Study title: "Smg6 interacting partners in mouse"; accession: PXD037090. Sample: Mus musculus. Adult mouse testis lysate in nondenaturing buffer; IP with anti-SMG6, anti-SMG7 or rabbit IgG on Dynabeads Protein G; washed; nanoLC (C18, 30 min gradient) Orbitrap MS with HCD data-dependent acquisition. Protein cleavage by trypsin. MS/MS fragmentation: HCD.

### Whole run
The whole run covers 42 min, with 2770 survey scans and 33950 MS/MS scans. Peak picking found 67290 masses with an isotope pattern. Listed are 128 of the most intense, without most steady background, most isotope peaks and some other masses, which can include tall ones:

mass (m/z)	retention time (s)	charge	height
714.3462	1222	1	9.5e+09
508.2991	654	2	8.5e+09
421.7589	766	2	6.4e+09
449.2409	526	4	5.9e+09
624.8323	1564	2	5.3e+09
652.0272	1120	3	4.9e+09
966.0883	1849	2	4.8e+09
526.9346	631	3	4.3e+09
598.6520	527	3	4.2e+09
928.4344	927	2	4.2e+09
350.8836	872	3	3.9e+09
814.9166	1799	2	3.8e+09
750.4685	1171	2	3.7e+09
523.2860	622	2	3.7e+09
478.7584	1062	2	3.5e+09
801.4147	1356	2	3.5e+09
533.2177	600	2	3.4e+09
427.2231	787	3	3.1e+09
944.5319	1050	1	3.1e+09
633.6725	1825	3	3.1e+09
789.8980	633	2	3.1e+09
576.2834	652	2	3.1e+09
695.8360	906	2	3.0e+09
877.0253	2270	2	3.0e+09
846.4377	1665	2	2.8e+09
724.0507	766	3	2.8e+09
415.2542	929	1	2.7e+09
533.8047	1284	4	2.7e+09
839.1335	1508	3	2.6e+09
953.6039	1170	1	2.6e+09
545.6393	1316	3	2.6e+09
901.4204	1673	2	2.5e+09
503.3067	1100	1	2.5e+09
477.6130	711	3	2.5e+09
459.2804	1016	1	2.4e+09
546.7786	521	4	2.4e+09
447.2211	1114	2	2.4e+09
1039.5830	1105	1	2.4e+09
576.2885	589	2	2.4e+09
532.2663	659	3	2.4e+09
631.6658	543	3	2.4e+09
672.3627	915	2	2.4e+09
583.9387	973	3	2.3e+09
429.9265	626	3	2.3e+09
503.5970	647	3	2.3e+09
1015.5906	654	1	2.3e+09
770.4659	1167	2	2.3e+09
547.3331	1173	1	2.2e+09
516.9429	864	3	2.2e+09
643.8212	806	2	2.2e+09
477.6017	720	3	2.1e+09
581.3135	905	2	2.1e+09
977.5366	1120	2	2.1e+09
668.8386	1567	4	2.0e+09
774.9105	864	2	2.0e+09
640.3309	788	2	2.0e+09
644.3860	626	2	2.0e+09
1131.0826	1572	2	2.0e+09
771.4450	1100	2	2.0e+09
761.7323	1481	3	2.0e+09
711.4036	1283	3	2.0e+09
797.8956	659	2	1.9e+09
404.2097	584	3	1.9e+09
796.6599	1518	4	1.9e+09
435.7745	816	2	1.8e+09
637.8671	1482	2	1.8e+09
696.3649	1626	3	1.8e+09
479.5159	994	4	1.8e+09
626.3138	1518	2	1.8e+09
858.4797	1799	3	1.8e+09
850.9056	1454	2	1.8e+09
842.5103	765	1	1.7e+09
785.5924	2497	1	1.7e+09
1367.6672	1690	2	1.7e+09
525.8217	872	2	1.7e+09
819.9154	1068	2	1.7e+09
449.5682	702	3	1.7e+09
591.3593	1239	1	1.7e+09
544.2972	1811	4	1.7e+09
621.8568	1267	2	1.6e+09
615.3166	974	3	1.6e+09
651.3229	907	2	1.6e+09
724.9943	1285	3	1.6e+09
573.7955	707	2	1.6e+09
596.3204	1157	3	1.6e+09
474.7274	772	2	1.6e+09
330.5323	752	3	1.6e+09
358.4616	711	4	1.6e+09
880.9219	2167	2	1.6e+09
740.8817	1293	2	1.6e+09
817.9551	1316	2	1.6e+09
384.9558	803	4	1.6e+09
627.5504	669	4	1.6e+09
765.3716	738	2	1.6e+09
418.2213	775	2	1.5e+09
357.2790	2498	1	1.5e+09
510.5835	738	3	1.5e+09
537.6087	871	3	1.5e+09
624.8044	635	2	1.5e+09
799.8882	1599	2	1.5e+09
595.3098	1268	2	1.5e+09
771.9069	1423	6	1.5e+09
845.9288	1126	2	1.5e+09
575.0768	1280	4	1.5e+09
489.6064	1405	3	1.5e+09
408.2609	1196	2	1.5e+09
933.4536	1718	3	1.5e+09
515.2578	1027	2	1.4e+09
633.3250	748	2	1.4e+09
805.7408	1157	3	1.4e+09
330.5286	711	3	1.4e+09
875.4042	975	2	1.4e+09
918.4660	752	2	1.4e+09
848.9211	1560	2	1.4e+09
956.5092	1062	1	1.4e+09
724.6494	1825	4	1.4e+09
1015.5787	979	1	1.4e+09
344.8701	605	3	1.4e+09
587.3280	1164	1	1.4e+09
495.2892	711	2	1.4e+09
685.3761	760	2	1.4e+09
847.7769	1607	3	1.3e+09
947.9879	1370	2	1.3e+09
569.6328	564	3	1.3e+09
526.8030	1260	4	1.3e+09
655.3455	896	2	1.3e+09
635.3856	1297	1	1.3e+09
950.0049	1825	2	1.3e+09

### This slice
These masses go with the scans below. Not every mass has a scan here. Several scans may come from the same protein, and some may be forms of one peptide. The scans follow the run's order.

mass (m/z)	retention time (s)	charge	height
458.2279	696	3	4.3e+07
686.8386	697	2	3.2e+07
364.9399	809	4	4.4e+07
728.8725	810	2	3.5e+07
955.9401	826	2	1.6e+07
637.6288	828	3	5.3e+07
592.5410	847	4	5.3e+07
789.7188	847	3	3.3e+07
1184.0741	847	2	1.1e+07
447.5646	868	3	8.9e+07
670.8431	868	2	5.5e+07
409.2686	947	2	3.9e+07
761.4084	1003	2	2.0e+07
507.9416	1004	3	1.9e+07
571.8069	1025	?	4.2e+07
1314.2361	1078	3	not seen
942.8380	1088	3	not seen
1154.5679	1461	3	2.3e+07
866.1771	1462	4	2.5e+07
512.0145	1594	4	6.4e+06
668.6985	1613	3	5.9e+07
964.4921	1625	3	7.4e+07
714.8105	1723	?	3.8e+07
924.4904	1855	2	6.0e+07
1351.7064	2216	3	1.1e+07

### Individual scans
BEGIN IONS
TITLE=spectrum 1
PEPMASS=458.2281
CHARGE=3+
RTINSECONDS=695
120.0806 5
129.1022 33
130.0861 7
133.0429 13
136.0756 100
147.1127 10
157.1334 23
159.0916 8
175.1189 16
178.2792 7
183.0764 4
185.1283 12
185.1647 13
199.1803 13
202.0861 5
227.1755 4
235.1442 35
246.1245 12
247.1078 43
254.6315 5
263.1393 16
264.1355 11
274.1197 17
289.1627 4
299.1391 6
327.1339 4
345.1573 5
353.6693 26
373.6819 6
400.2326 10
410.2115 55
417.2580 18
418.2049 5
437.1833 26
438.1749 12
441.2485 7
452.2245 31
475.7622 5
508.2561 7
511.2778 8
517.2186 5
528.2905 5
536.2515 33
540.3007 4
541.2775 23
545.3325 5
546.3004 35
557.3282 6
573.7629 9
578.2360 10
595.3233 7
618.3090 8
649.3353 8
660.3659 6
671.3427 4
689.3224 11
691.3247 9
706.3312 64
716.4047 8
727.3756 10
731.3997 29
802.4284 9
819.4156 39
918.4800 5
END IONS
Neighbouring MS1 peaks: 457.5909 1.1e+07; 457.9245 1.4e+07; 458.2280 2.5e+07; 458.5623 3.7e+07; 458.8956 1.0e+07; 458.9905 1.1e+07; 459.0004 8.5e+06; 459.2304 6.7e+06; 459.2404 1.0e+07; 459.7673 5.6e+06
Labelled peaks:
imm Y: 136.0756
y5: 706.3312
y6^2+: 410.2115
y6: 819.4156
y4: 546.3004
internal YV-CO: 235.1442
y1-H2O: 129.1022
b4-H2O: 536.2515
precursor-H2O^3+: 452.2245
y5^2+: 353.6693
b3-H2O: 437.1833
y8^2+: 541.2775
y3: 417.2580
b2-H2O: 274.1197
internal YV: 263.1393
imm C(cam): 133.0429
a2: 264.1355
y1: 147.1127
y3-NH3: 400.2326
b5-H2O: 649.3353
y1-NH3: 130.0861
internal YY-CO: 299.1391
y4-H2O: 528.2905
y5-NH3^2+: 345.1573
y7: 918.4800
internal YY: 327.1339
Assignment: QYYVLC[Carbamidomethyl]ENRK (99%)
Protein: ATP-dependent RNA helicase DDX25 (Ddx25, Q9QY15)

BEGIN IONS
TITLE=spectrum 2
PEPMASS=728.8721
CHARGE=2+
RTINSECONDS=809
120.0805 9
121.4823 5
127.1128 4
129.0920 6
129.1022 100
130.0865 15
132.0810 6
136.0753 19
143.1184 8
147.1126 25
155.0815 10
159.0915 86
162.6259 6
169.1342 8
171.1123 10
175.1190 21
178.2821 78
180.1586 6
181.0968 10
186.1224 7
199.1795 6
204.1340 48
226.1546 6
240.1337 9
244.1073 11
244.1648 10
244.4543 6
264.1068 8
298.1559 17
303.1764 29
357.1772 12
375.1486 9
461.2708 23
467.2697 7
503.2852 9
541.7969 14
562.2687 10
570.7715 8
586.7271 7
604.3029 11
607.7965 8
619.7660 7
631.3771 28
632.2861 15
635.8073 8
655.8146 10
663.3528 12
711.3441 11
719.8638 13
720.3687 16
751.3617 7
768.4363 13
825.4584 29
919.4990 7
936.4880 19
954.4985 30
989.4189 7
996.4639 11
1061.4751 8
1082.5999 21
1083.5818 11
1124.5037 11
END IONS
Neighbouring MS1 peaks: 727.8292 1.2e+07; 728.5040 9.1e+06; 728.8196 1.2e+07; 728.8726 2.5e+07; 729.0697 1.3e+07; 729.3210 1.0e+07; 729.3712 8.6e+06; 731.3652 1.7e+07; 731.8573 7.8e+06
Labelled peaks:
y1-H2O: 129.1022
imm W: 159.0915
y2: 204.1340
y10: 954.4985
y9: 825.4584
y7: 631.3771
y1: 147.1126
y5: 461.2708
y11: 1082.5999
y10-H2O: 936.4880
precursor-H2O^2+ 13C: 720.3687
y1-NH3: 130.0865
b5: 632.2861
y11^2+: 541.7969
y8: 768.4363
precursor-H2O^2+: 719.8638
y13^2+: 663.3528
b9: 996.4639
internal GW: 244.1073
b13^2+: 655.8146
internal GL: 171.1123
b3: 375.1486
internal GL-CO: 143.1184
b11^2+: 570.7715
y2-H2O: 186.1224
Assignment: MGWKEGHGLGSLGK (99%)
Protein: SURP and G-patch domain-containing protein 2 (Sugp2, Q8CH09)

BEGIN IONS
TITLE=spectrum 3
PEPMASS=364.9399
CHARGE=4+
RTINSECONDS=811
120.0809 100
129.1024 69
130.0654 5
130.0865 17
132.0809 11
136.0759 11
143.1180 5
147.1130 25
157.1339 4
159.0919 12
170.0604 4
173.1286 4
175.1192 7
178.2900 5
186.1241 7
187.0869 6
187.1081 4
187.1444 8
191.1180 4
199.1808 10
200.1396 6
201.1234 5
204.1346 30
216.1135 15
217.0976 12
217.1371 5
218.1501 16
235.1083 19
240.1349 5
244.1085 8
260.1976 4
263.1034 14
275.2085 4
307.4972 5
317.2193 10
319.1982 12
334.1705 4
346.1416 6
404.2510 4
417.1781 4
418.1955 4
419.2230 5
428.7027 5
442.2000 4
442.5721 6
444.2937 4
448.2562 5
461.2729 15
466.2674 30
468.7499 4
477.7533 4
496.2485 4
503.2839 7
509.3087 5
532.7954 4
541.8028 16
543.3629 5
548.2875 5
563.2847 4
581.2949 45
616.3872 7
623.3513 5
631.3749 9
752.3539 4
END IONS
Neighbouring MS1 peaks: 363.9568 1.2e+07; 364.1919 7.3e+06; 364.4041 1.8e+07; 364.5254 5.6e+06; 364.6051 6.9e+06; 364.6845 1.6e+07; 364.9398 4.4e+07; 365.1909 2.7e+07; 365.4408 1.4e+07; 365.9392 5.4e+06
The same neutral mass as scan 2, at another charge and at about the same time. Shared peaks include scan 2's y1, y2, y5, y7 and y11^2+.
Labelled peaks:
y1-H2O: 129.1024
y2: 204.1346
y1: 147.1130
y1-NH3: 130.0865
y11^2+: 541.8028
y5: 461.2729
imm W: 159.0919
y3: 317.2193
y7: 631.3749
y2-H2O: 186.1241
y13^3+: 442.5721
y4: 404.2510
y2-NH3: 187.1081
y10^2+: 477.7533
y10-H2O^2+: 468.7499
b8^2+: 442.2000
y11-H2O^2+: 532.7954
Assignment: MGWKEGHGLGSLGK (99%)
Protein: SURP and G-patch domain-containing protein 2 (Sugp2, Q8CH09)

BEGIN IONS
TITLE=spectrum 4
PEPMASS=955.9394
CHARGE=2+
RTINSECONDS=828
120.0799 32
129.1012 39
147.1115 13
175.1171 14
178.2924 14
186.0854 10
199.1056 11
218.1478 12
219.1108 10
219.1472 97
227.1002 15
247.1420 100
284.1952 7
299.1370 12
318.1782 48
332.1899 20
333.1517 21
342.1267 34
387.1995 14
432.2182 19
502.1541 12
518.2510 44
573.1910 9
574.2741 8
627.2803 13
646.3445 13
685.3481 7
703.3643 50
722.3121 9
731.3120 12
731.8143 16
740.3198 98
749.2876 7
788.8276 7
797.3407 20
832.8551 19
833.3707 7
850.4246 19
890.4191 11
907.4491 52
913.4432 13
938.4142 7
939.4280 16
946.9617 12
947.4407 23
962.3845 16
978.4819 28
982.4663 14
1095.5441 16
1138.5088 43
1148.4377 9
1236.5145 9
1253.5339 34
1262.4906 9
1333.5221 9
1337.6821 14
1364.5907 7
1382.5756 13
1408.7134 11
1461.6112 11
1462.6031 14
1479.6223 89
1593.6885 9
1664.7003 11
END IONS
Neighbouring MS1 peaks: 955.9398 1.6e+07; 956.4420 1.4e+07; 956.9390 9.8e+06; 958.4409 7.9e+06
Labelled peaks:
b2: 247.1420
y14^2+: 740.3198
a2: 219.1472
y14: 1479.6223
y9: 907.4491
y7: 703.3643
b3: 318.1782
y5: 518.2510
y11: 1138.5088
y1-H2O: 129.1012
y12: 1253.5339
internal PED: 342.1267
imm F: 120.0799
y10: 978.4819
internal FAN: 333.1517
y15^2+: 797.3407
y3: 332.1899
b4: 432.2182
y16^2+: 832.8551
y8: 850.4246
y14-NH3^2+: 731.8143
internal PE: 227.1002
y14-NH3: 1462.6031
y13: 1382.5756
y6: 646.3445
y12^2+: 627.2803
y1: 147.1115
internal PEDC[Carbamidomethyl]: 502.1541
y2: 218.1478
y14-H2O^2+: 731.3120
internal PE-CO: 199.1056
y9-NH3: 890.4191
y14-H2O: 1461.6112
y16: 1664.7003
internal FA: 219.1108
internal AN: 186.0854
internal PEDC[Carbamidomethyl]A: 573.1910
y12-NH3: 1236.5145
y15: 1593.6885
y15-NH3^2+: 788.8276
y13-H2O: 1364.5907
y7-H2O: 685.3481
Assignment: VFANPEDC[Carbamidomethyl]AGFGKGENAK (99%)
Protein: Microsomal glutathione S-transferase 1 (Mgst1, Q91VS7)

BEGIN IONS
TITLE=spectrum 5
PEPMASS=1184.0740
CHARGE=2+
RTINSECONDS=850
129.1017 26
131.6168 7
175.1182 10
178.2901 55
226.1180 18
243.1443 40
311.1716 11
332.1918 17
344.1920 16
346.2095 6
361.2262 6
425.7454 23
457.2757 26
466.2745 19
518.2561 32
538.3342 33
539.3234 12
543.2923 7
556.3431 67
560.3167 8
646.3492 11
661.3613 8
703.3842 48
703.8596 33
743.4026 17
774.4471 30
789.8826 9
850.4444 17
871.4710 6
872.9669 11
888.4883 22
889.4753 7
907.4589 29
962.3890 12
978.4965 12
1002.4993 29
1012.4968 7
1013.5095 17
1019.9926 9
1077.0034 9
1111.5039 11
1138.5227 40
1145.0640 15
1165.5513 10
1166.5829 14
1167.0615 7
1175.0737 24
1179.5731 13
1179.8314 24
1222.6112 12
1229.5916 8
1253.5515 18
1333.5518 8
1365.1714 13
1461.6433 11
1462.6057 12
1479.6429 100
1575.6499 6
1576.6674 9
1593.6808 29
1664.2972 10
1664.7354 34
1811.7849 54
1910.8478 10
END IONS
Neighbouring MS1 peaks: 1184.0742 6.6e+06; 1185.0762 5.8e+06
Relative to scan 4, this peptide measures about 456.27 Da heavier. The peaks in common include scan 4's y8, y9, y10, y11, y12, y14, y15 and y16. Shifted by that mass: that scan's b3 to 774.4471 (b7 here), b4 to 888.4883 (b8 here).
Labelled peaks:
y14: 1479.6429
b5: 556.3431
y17: 1811.7849
y11: 1138.5227
internal NK: 243.1443
y16: 1664.7354
b5-H2O: 538.3342
y5: 518.2561
b7: 774.4471
y15: 1593.6808
y9: 907.4589
b4: 457.2757
y1-H2O: 129.1017
precursor-H2O^2+: 1175.0737
b8: 888.4883
y12: 1253.5515
y8: 850.4444
y3: 332.1918
internal TNK: 344.1920
b5-NH3: 539.3234
y10: 978.4965
y14-NH3: 1462.6057
y14-H2O: 1461.6433
b3-H2O: 311.1716
y6: 646.3492
y18: 1910.8478
y15-NH3: 1576.6674
y19^2+: 1019.9926
y20^2+: 1077.0034
b11: 1229.5916
b8-NH3: 871.4710
Assignment: ITNKVFANPEDC[Carbamidomethyl]AGFGKGENAK (99%)
Protein: Microsomal glutathione S-transferase 1 (Mgst1, Q91VS7)

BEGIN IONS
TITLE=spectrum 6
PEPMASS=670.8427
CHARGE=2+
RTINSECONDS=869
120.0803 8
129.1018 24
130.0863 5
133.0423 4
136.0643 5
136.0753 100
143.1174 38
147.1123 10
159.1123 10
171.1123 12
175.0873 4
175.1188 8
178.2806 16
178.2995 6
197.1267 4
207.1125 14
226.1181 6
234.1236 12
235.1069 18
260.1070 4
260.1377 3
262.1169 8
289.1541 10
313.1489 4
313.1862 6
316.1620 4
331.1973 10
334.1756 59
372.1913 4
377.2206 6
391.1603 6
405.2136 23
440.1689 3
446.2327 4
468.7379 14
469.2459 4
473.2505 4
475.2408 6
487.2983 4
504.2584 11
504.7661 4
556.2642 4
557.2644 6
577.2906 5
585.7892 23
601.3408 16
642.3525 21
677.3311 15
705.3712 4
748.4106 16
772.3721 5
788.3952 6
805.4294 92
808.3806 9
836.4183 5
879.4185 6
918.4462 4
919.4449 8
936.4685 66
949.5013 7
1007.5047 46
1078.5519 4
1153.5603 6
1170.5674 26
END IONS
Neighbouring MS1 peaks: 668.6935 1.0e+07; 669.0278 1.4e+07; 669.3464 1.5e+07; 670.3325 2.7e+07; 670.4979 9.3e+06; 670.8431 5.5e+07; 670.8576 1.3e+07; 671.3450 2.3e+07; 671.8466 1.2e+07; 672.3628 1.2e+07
Labelled peaks:
imm Y: 136.0753
y7: 805.4294
y8: 936.4685
b3: 334.1756
y9: 1007.5047
a2: 143.1174
y10: 1170.5674
y1-H2O: 129.1018
b4: 405.2136
y10^2+: 585.7892
internal YA: 235.1069
y6: 748.4106
y5: 601.3408
y8^2+: 468.7379
internal YA-CO: 207.1125
internal FN-CO: 234.1236
b2: 171.1123
y9^2+: 504.2584
y1: 147.1123
y3: 331.1973
imm F: 120.0803
internal FN: 262.1169
y8-NH3: 919.4449
a4: 377.2206
y3-H2O: 313.1862
y7-NH3: 788.3952
internal GFNR: 475.2408
y1-NH3: 130.0863
internal AMG: 260.1070
b3-H2O: 316.1620
y4: 487.2983
Assignment: GIYAMGFNRPSK (99%)
Protein: ATP-dependent RNA helicase DDX25 (Ddx25, Q9QY15)

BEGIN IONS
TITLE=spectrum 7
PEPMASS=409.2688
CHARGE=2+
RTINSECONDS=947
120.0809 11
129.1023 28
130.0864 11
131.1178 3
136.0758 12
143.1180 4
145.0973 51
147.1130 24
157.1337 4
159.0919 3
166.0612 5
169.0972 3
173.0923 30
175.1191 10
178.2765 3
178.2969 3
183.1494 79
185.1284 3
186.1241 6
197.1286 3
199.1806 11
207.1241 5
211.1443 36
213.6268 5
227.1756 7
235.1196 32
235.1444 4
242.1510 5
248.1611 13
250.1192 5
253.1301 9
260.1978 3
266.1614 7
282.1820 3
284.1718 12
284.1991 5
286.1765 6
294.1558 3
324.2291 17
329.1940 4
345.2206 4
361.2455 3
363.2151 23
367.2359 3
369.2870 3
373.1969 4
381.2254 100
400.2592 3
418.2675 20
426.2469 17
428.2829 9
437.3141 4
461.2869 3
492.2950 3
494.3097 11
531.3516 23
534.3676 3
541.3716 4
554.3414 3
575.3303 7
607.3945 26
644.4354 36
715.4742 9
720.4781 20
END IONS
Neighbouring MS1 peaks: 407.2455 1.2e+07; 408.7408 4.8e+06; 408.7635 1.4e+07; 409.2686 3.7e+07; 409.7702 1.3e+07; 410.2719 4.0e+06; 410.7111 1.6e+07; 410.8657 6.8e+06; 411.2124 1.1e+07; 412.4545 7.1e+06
Labelled peaks:
y1-H2O: 129.1023
y1: 147.1130
imm F: 120.0809
y1-NH3: 130.0864
b2: 186.1241
y6^2+: 345.2206
b2-NH3: 169.0972
b4: 461.2869
precursor-H2O^2+: 400.2592
Assignment: KGFKLPK (55%); else KGFKPLK (5%)
The peaks leave doubt about the order of one residue pair.
Protein: Proteasome subunit beta type-7 (Psmb7, P70195), if the peptide is right

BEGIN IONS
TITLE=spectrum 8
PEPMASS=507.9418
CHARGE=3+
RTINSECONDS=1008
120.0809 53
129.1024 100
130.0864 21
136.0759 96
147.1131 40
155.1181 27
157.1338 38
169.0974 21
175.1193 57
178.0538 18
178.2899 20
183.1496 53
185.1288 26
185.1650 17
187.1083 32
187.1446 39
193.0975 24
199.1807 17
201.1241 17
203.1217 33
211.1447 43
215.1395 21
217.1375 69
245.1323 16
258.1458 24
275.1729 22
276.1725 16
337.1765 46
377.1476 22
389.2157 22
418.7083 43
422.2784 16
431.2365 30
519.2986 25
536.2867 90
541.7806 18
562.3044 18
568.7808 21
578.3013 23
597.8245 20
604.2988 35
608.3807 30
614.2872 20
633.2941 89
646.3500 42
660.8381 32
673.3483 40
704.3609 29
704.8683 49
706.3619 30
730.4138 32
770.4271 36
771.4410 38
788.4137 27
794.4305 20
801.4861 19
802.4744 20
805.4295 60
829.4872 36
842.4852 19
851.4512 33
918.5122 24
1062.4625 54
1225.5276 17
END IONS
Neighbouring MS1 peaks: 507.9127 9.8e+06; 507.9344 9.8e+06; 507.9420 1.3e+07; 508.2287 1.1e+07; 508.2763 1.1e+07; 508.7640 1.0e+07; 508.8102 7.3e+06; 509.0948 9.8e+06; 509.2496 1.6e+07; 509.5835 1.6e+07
Labelled peaks:
y1-H2O: 129.1024
imm F: 120.0809
y12^2+: 704.8683
y1: 147.1131
a2: 187.1446
y7: 851.4512
y4: 519.2986
y2-NH3: 258.1458
y2: 275.1729
b2: 215.1395
y1-NH3: 130.0864
y6: 794.4305
Assignment: LTDKNVGFQMLQK (99%)
Protein: SURP and G-patch domain-containing protein 2 (Sugp2, Q8CH09)

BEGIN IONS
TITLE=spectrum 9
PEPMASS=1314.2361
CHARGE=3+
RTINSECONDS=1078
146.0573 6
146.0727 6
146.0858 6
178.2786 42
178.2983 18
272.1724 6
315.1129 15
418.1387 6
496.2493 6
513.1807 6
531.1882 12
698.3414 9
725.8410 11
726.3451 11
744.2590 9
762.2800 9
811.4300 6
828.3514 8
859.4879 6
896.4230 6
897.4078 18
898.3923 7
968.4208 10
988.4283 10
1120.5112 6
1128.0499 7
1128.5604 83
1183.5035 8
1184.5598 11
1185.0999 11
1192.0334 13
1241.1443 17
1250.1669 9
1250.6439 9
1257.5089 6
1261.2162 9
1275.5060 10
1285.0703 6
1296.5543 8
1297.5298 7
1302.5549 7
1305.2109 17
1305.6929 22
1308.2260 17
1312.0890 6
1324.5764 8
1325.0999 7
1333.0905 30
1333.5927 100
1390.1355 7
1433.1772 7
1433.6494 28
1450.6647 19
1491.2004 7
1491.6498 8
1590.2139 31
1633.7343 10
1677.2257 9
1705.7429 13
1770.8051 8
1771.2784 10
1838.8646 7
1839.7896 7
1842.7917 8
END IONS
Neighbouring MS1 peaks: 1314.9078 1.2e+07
Labelled peaks:
y26^2+: 1333.5927
y31^2+: 1590.2139
y28^2+: 1433.6494
y14: 1450.6647
precursor-H2O^3+: 1308.2260
b3: 315.1129
y34^2+: 1705.7429
y23^2+: 1192.0334
b5: 531.1882
y14^2+ 13C: 726.3451
y14^2+: 725.8410
b13: 1275.5060
y32^2+: 1633.7343
y9: 968.4208
b8-H2O: 744.2590
b8: 762.2800
y33^2+: 1677.2257
y11: 1183.5035
y26-H2O^2+: 1324.5764
y26-NH3^2+: 1325.0999
y18: 1838.8646
y27^2+: 1390.1355
b5-H2O: 513.1807
y2: 272.1724
y25^2+: 1285.0703
b13-H2O: 1257.5089
Assignment: C[Carbamidomethyl]PGSEGSSPTDSIPGEGSREDQ[Deamidated]ASTPGLSQASSGSC[Carbamidomethyl]FPR (80%)
Protein: SURP and G-patch domain-containing protein 2 (Sugp2, Q8CH09), if the peptide is right

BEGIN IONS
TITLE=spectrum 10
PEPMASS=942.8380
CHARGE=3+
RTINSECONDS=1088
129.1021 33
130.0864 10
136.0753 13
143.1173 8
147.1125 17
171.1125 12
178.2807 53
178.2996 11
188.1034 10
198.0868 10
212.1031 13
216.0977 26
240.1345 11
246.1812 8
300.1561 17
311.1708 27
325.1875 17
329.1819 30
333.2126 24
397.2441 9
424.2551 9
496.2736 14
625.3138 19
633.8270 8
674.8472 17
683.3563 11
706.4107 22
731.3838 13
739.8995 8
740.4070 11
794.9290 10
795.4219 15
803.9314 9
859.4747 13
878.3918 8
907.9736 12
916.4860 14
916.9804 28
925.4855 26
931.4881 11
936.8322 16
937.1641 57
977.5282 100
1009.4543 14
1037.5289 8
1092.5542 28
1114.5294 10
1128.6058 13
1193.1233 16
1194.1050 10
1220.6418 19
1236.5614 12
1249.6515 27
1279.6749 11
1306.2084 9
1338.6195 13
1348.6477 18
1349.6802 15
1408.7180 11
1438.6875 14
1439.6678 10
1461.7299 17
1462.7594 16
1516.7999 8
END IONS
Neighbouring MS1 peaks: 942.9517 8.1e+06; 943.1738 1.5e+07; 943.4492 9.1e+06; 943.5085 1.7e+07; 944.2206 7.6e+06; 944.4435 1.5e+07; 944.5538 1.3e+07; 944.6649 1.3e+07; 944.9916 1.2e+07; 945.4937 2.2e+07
Labelled peaks:
y9: 977.5282
precursor-NH3^3+: 937.1641
y1-H2O: 129.1021
b3: 329.1819
b16-NH3^2+: 916.9804
y10: 1092.5542
y22^2+: 1249.6515
b3-H2O: 311.1708
b16^2+: 925.4855
b2: 216.0977
y3: 333.2126
y6: 706.4107
y11: 1220.6418
b11-NH3^2+: 625.3138
y1: 147.1125
precursor-H2O^3+: 936.8322
y21^2+: 1193.1233
b14-NH3^2+: 795.4219
y4: 496.2736
b16-H2O^2+: 916.4860
y20^2+: 1128.6058
b13-NH3^2+: 731.3838
imm Y: 136.0753
b15-NH3^2+: 859.4747
b12^2+: 683.3563
b13^2+ 13C: 740.4070
y1-NH3: 130.0864
b2-H2O: 198.0868
a2: 188.1034
b14-H2O^2+: 794.9290
b14^2+: 803.9314
b4-H2O: 424.2551
y23^2+: 1306.2084
y2: 246.1812
b11^2+: 633.8270
b13^2+: 739.8995
Assignment: QSLIESSHRVEVLQKDPSSPLYSVK (99%)
Protein: ATP-dependent RNA helicase DDX25 (Ddx25, Q9QY15)

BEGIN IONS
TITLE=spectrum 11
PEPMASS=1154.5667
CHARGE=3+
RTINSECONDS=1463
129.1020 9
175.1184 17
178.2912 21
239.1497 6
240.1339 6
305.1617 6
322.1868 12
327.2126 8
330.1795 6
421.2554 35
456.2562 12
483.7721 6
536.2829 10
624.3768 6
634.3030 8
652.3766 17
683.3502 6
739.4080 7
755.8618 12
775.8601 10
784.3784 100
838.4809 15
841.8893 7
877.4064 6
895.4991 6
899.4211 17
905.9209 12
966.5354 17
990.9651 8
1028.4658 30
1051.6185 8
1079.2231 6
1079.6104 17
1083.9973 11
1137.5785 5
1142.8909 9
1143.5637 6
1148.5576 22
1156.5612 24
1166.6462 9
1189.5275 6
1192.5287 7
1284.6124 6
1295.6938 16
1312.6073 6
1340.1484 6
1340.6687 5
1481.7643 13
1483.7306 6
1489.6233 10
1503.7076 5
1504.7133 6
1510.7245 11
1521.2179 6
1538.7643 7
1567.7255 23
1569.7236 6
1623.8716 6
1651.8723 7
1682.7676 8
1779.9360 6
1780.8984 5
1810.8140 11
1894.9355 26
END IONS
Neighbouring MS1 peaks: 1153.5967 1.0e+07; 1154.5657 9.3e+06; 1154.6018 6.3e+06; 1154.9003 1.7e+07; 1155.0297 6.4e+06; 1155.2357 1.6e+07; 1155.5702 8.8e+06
Labelled peaks:
y13^2+: 784.3784
y3: 421.2554
y8: 1028.4658
b20: 1894.9355
y9: 1156.5612
y13: 1567.7255
precursor-H2O^3+: 1148.5576
y7: 899.4211
b11: 1079.6104
b10: 966.5354
y1: 175.1184
b6: 652.3766
b13: 1295.6938
b8: 838.4809
b15: 1481.7643
y16^2+: 905.9209
y2: 322.1868
b4: 456.2562
y12^2+: 755.8618
y12: 1510.7245
y16: 1810.8140
y20^2+: 1083.9973
y13-NH3^2+: 775.8601
y4: 536.2829
b12: 1166.6462
b3: 327.2126
y14: 1682.7676
a11: 1051.6185
y10-NH3^2+: 634.3030
y18^2+: 990.9651
y14^2+: 841.8893
b16: 1538.7643
b7: 739.4080
b17: 1651.8723
y15^2+: 877.4064
b30^2+: 1521.2179
y25^2+: 1312.6073
y5: 683.3502
y2-NH3: 305.1617
y10: 1284.6124
a17: 1623.8716
b19: 1779.9360
b9: 895.4991
b10^2+: 483.7721
y29^2+: 1503.7076
Assignment: GIREPVSVGALSEGEGLGADGPEQKEDTFDVFR (99%)
Protein: SURP and G-patch domain-containing protein 2 (Sugp2, Q8CH09)

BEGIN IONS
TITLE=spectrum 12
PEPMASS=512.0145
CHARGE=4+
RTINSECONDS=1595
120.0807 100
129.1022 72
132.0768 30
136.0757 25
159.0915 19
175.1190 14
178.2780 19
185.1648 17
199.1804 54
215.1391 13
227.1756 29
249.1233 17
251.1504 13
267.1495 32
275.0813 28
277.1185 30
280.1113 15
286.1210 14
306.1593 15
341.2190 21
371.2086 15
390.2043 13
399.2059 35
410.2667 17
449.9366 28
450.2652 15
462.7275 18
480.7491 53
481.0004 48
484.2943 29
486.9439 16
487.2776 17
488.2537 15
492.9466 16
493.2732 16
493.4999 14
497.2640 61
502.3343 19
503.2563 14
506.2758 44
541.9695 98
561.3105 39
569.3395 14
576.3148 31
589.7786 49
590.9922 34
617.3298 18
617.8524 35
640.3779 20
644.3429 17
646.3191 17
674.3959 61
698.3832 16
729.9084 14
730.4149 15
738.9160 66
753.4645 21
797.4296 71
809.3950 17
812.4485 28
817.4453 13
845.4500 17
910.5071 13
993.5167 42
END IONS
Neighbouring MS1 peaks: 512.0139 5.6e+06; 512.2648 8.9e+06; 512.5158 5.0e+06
Labelled peaks:
imm F: 120.0807
y13^3+: 541.9695
y12^2+: 738.9160
y8^2+: 497.2640
y11^2+: 674.3959
internal II-CO: 199.1804
y4: 506.2758
y8: 993.5167
y9^2+: 561.3105
y10^2+: 617.8524
y14^3+: 590.9922
internal FE: 277.1185
internal II: 227.1756
y11^3+: 449.9366
y13^2+: 812.4485
b2: 275.0813
internal FE-CO: 249.1233
y12^3+: 492.9466
y8-H2O^2+: 488.2537
y2: 306.1593
y12-H2O^2+ 13C: 730.4149
y1: 175.1190
y12-H2O^2+: 729.9084
internal FEI: 390.2043
Assignment: NC[Carbamidomethyl]FFEIIKPFDKSIMR (99%)
Protein: SURP and G-patch domain-containing protein 2 (Sugp2, Q8CH09)

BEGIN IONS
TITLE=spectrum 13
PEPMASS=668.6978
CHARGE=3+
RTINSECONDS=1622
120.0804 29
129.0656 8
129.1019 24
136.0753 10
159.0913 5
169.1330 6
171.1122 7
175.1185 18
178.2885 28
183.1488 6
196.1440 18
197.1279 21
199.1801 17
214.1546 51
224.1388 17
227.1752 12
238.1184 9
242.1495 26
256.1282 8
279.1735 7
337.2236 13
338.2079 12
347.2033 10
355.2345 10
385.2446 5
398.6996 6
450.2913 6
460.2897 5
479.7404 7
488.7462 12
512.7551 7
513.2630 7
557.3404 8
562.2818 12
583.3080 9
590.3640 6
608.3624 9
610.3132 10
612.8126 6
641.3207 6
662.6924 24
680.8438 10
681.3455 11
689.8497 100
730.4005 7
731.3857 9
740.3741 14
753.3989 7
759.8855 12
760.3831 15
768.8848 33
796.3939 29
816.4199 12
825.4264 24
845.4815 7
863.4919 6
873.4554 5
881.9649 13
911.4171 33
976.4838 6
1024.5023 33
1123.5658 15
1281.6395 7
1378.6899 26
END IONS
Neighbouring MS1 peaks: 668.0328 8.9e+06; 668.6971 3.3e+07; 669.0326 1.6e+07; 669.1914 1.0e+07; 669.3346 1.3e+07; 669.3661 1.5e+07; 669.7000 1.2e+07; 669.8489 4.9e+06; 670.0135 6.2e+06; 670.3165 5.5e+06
Labelled peaks:
y11^2+: 689.8497
a2: 214.1546
y6: 911.4171
y7: 1024.5023
y13^2+: 768.8848
y5: 796.3939
imm F: 120.0804
b2: 242.1495
y11: 1378.6899
y14^2+: 825.4264
precursor-H2O^3+: 662.6924
y1: 175.1185
internal II-CO: 199.1801
b2-H2O: 224.1388
y13-H2O^2+ 13C: 760.3831
y8: 1123.5658
y12^2+: 740.3741
b3-H2O: 337.2236
y15^2+: 881.9649
y14-H2O^2+: 816.4199
internal II: 227.1752
y13-H2O^2+: 759.8855
b3-NH3: 338.2079
y11-H2O^2+ 13C: 681.3455
b3: 355.2345
y4: 610.3132
y11-H2O^2+: 680.8438
internal PGTVLD: 583.3080
internal GTP-H2O: 238.1184
internal GTP: 256.1282
y7^2+: 512.7551
y10: 1281.6395
internal IG: 171.1122
y5^2+: 398.6996
y10^2+: 641.3207
y9^2+: 612.8126
b9-H2O: 863.4919
imm W: 159.0913
y15-NH3^2+: 873.4554
internal IIGT: 385.2446
Assignment: QIIIGTPGTVLDWC[Carbamidomethyl]FKR (99%)
Protein: ATP-dependent RNA helicase DDX25 (Ddx25, Q9QY15)

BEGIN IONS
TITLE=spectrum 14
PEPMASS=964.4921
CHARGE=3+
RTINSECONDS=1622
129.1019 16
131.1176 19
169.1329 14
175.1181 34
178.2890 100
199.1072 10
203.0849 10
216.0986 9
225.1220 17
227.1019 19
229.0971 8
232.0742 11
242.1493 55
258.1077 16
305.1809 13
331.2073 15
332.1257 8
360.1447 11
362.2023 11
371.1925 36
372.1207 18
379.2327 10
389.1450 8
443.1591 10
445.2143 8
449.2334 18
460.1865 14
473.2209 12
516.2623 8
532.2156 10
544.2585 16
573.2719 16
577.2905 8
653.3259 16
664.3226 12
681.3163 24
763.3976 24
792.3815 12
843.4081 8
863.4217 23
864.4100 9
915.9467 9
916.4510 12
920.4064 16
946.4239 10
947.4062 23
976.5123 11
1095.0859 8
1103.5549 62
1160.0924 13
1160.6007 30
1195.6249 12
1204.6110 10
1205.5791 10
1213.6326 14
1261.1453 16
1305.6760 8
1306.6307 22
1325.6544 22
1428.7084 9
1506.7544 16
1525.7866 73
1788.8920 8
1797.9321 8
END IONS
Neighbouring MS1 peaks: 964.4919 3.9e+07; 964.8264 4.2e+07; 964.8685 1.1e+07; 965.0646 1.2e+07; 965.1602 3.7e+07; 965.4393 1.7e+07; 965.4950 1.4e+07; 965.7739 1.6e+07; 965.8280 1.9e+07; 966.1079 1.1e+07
Labelled peaks:
y15: 1525.7866
y21^2+: 1103.5549
b2: 242.1493
b3: 371.1925
y22^2+ 13C: 1160.6007
internal PMMLAH: 681.3163
y15^2+: 763.3976
y9: 863.4217
y25^2+: 1325.6544
y5: 449.2334
y5^2+: 225.1220
b5: 573.2719
y24^2+: 1261.1453
internal QE: 258.1077
y1-H2O: 129.1019
internal PMMLA: 544.2585
internal QEMA: 460.1865
y22^2+: 1160.0924
y3: 305.1809
y7: 664.3226
y23^2+: 1195.6249
y8: 792.3815
internal LPMM: 473.2209
y4: 362.2023
y10: 976.5123
internal MA: 203.0849
internal QS: 216.0986
internal QEM: 389.1450
y6: 577.2905
internal EMA: 332.1257
Assignment: IQEMALPMMLAHPPQNLIAQSQSGTGK (99%)
Protein: ATP-dependent RNA helicase DDX25 (Ddx25, Q9QY15)

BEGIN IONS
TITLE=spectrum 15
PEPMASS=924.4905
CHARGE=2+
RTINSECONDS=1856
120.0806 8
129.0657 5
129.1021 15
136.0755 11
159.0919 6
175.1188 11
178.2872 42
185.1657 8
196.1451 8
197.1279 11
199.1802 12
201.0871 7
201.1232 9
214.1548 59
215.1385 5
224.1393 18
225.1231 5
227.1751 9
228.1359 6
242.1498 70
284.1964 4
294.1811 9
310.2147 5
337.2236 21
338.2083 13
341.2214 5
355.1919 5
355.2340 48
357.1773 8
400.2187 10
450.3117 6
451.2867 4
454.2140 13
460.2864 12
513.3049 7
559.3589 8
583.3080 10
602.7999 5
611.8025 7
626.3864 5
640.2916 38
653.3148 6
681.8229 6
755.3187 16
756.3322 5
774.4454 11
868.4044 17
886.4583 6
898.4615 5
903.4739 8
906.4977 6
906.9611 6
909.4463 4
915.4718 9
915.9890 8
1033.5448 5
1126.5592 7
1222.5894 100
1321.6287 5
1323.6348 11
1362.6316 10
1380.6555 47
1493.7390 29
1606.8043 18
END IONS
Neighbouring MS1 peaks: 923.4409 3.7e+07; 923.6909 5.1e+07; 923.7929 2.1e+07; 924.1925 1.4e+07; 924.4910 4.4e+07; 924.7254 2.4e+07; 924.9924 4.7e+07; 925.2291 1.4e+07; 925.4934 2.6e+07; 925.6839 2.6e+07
Compared with scan 13, the neutral mass is about 156.11 Da lighter. The peaks in common include that scan's b2 and b3. Shifted by that mass: scan 13's y4 to 454.2140 (y3 here), y5 to 640.2916 (y4 here), y6 to 755.3187 (y5 here), y7 to 868.4044 (y6 here), y11 to 1222.5894 (y10 here).
Labelled peaks:
y10: 1222.5894
b2: 242.1498
a2: 214.1548
b3: 355.2340
y12: 1380.6555
y4: 640.2916
y13: 1493.7390
b3-H2O: 337.2236
b2-H2O: 224.1393
y14: 1606.8043
y6: 868.4044
y5: 755.3187
y1-H2O: 129.1021
y3: 454.2140
b3-NH3: 338.2083
internal II-CO: 199.1802
y11: 1323.6348
y12-H2O: 1362.6316
internal PGTVLD: 583.3080
internal TV: 201.1232
y2: 294.1811
internal II: 227.1751
precursor-H2O^2+: 915.4718
precursor-NH3^2+: 915.9890
imm F: 120.0806
internal TPGT: 357.1773
y10^2+: 611.8025
b4-H2O: 450.3117
y11-H2O^2+: 653.3148
imm W: 159.0919
y12-H2O^2+: 681.8229
b2-NH3: 225.1231
y10-H2O^2+: 602.7999
b6: 626.3864
internal IIG: 284.1964
b4-NH3: 451.2867
Assignment: QIIIGTPGTVLDWC[Carbamidomethyl]FK (99%)
Protein: ATP-dependent RNA helicase DDX25 (Ddx25, Q9QY15)

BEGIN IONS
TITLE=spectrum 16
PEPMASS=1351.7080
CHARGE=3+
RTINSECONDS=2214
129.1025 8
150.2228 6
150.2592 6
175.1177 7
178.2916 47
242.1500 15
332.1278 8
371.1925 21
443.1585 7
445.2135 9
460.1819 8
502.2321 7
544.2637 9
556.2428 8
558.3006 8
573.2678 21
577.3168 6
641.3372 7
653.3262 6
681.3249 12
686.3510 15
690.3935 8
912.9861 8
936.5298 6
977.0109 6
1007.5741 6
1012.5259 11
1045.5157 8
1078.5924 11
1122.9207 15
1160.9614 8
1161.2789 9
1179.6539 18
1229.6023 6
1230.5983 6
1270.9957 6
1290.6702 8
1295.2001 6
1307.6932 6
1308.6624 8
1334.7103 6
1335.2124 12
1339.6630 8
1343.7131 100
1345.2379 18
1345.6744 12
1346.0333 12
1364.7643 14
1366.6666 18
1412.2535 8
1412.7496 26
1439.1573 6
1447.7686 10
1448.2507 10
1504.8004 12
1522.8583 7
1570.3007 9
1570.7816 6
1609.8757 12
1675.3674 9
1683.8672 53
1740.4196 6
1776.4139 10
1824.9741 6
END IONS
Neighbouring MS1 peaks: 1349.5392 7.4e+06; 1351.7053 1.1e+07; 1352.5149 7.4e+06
Labelled peaks:
y26^2+: 1343.7131
y32^2+: 1683.8672
y27^2+ 13C: 1412.7496
b3: 371.1925
b5: 573.2678
b12: 1366.6666
y11: 1179.6539
b6: 686.3510
b2: 242.1500
y13: 1364.7643
precursor-NH3^3+: 1345.6744
y15-H2O: 1504.8004
internal PMMLAH: 681.3249
y26-NH3^2+: 1335.2124
y16: 1609.8757
y10: 1078.5924
y20^2+: 1012.5259
y28^2+: 1447.7686
internal PMMLA: 544.2637
y32-NH3^2+: 1675.3674
internal EMAL: 445.2135
internal QEMA: 460.1819
y6: 690.3935
y18^2+: 912.9861
y27^2+: 1412.2535
b5-NH3: 556.2428
internal EMA: 332.1278
y15: 1522.8583
y1: 175.1177
b4: 502.2321
y36^3+: 1270.9957
y9: 1007.5741
y19^2+: 977.0109
y18: 1824.9741
y33^2+: 1740.4196
y26-H2O^2+: 1334.7103
y5: 577.3168
y25^2+: 1295.2001
b11 13C: 1230.5983
y8: 936.5298
b11: 1229.6023
Assignment: IQEMALPMMLAHPPQNLIAQSQSGTGKTAAFVLAMLSR picked at isotope +1 (99%)
Protein: ATP-dependent RNA helicase DDX25 (Ddx25, Q9QY15)

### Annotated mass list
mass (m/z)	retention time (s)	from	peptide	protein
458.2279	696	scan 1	QYYVLC[Carbamidomethyl]ENRK	Ddx25
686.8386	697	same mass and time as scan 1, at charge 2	QYYVLC[Carbamidomethyl]ENRK	Ddx25
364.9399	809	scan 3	MGWKEGHGLGSLGK	Sugp2
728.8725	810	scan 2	MGWKEGHGLGSLGK	Sugp2
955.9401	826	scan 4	VFANPEDC[Carbamidomethyl]AGFGKGENAK	Mgst1
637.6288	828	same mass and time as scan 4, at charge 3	VFANPEDC[Carbamidomethyl]AGFGKGENAK	Mgst1
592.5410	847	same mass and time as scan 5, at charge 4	ITNKVFANPEDC[Carbamidomethyl]AGFGKGENAK	Mgst1
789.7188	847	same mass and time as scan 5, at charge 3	ITNKVFANPEDC[Carbamidomethyl]AGFGKGENAK	Mgst1
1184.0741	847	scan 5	ITNKVFANPEDC[Carbamidomethyl]AGFGKGENAK	Mgst1
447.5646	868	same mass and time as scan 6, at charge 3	GIYAMGFNRPSK	Ddx25
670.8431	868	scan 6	GIYAMGFNRPSK	Ddx25
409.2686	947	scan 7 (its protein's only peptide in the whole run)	KGFKLPK (uncertain)	Psmb7, if the peptide is right (rests on one peptide)
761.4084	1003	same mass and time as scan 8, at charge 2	LTDKNVGFQMLQK	Sugp2
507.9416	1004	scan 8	LTDKNVGFQMLQK	Sugp2
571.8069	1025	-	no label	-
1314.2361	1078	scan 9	C[Carbamidomethyl]PGSEGSSPTDSIPGEGSREDQ[Deamidated]ASTPGLSQASSGSC[Carbamidomethyl]FPR (uncertain)	Sugp2, if the peptide is right
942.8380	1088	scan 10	QSLIESSHRVEVLQKDPSSPLYSVK	Ddx25
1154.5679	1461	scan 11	GIREPVSVGALSEGEGLGADGPEQKEDTFDVFR	Sugp2
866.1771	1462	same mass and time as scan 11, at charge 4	GIREPVSVGALSEGEGLGADGPEQKEDTFDVFR	Sugp2
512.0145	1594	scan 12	NC[Carbamidomethyl]FFEIIKPFDKSIMR	Sugp2
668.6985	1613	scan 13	QIIIGTPGTVLDWC[Carbamidomethyl]FKR	Ddx25
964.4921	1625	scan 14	IQEMALPMMLAHPPQNLIAQSQSGTGK	Ddx25
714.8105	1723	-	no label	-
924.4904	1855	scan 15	QIIIGTPGTVLDWC[Carbamidomethyl]FK	Ddx25
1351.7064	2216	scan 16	IQEMALPMMLAHPPQNLIAQSQSGTGKTAAFVLAMLSR picked at isotope +1	Ddx25

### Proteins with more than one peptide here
- Scans 1, 6, 10, 13, 14, 15 and 16: 7 peptides of ATP-dependent RNA helicase DDX25 (Ddx25, Q9QY15). These scans cover residues 74-98, 112-161, 218-234 and 315-324 of its 484 residues.
- Scans 2, 3, 8, 11 and 12: 4 peptides of SURP and G-patch domain-containing protein 2 (Sugp2, Q8CH09). These scans cover residues 406-421 and 994-1053 of its 1067 residues. Scan 9 may belong here too.
- Scans 4 and 5: 2 peptides of Microsomal glutathione S-transferase 1 (Mgst1, Q91VS7). These scans cover residues 39-60 of its 155 residues.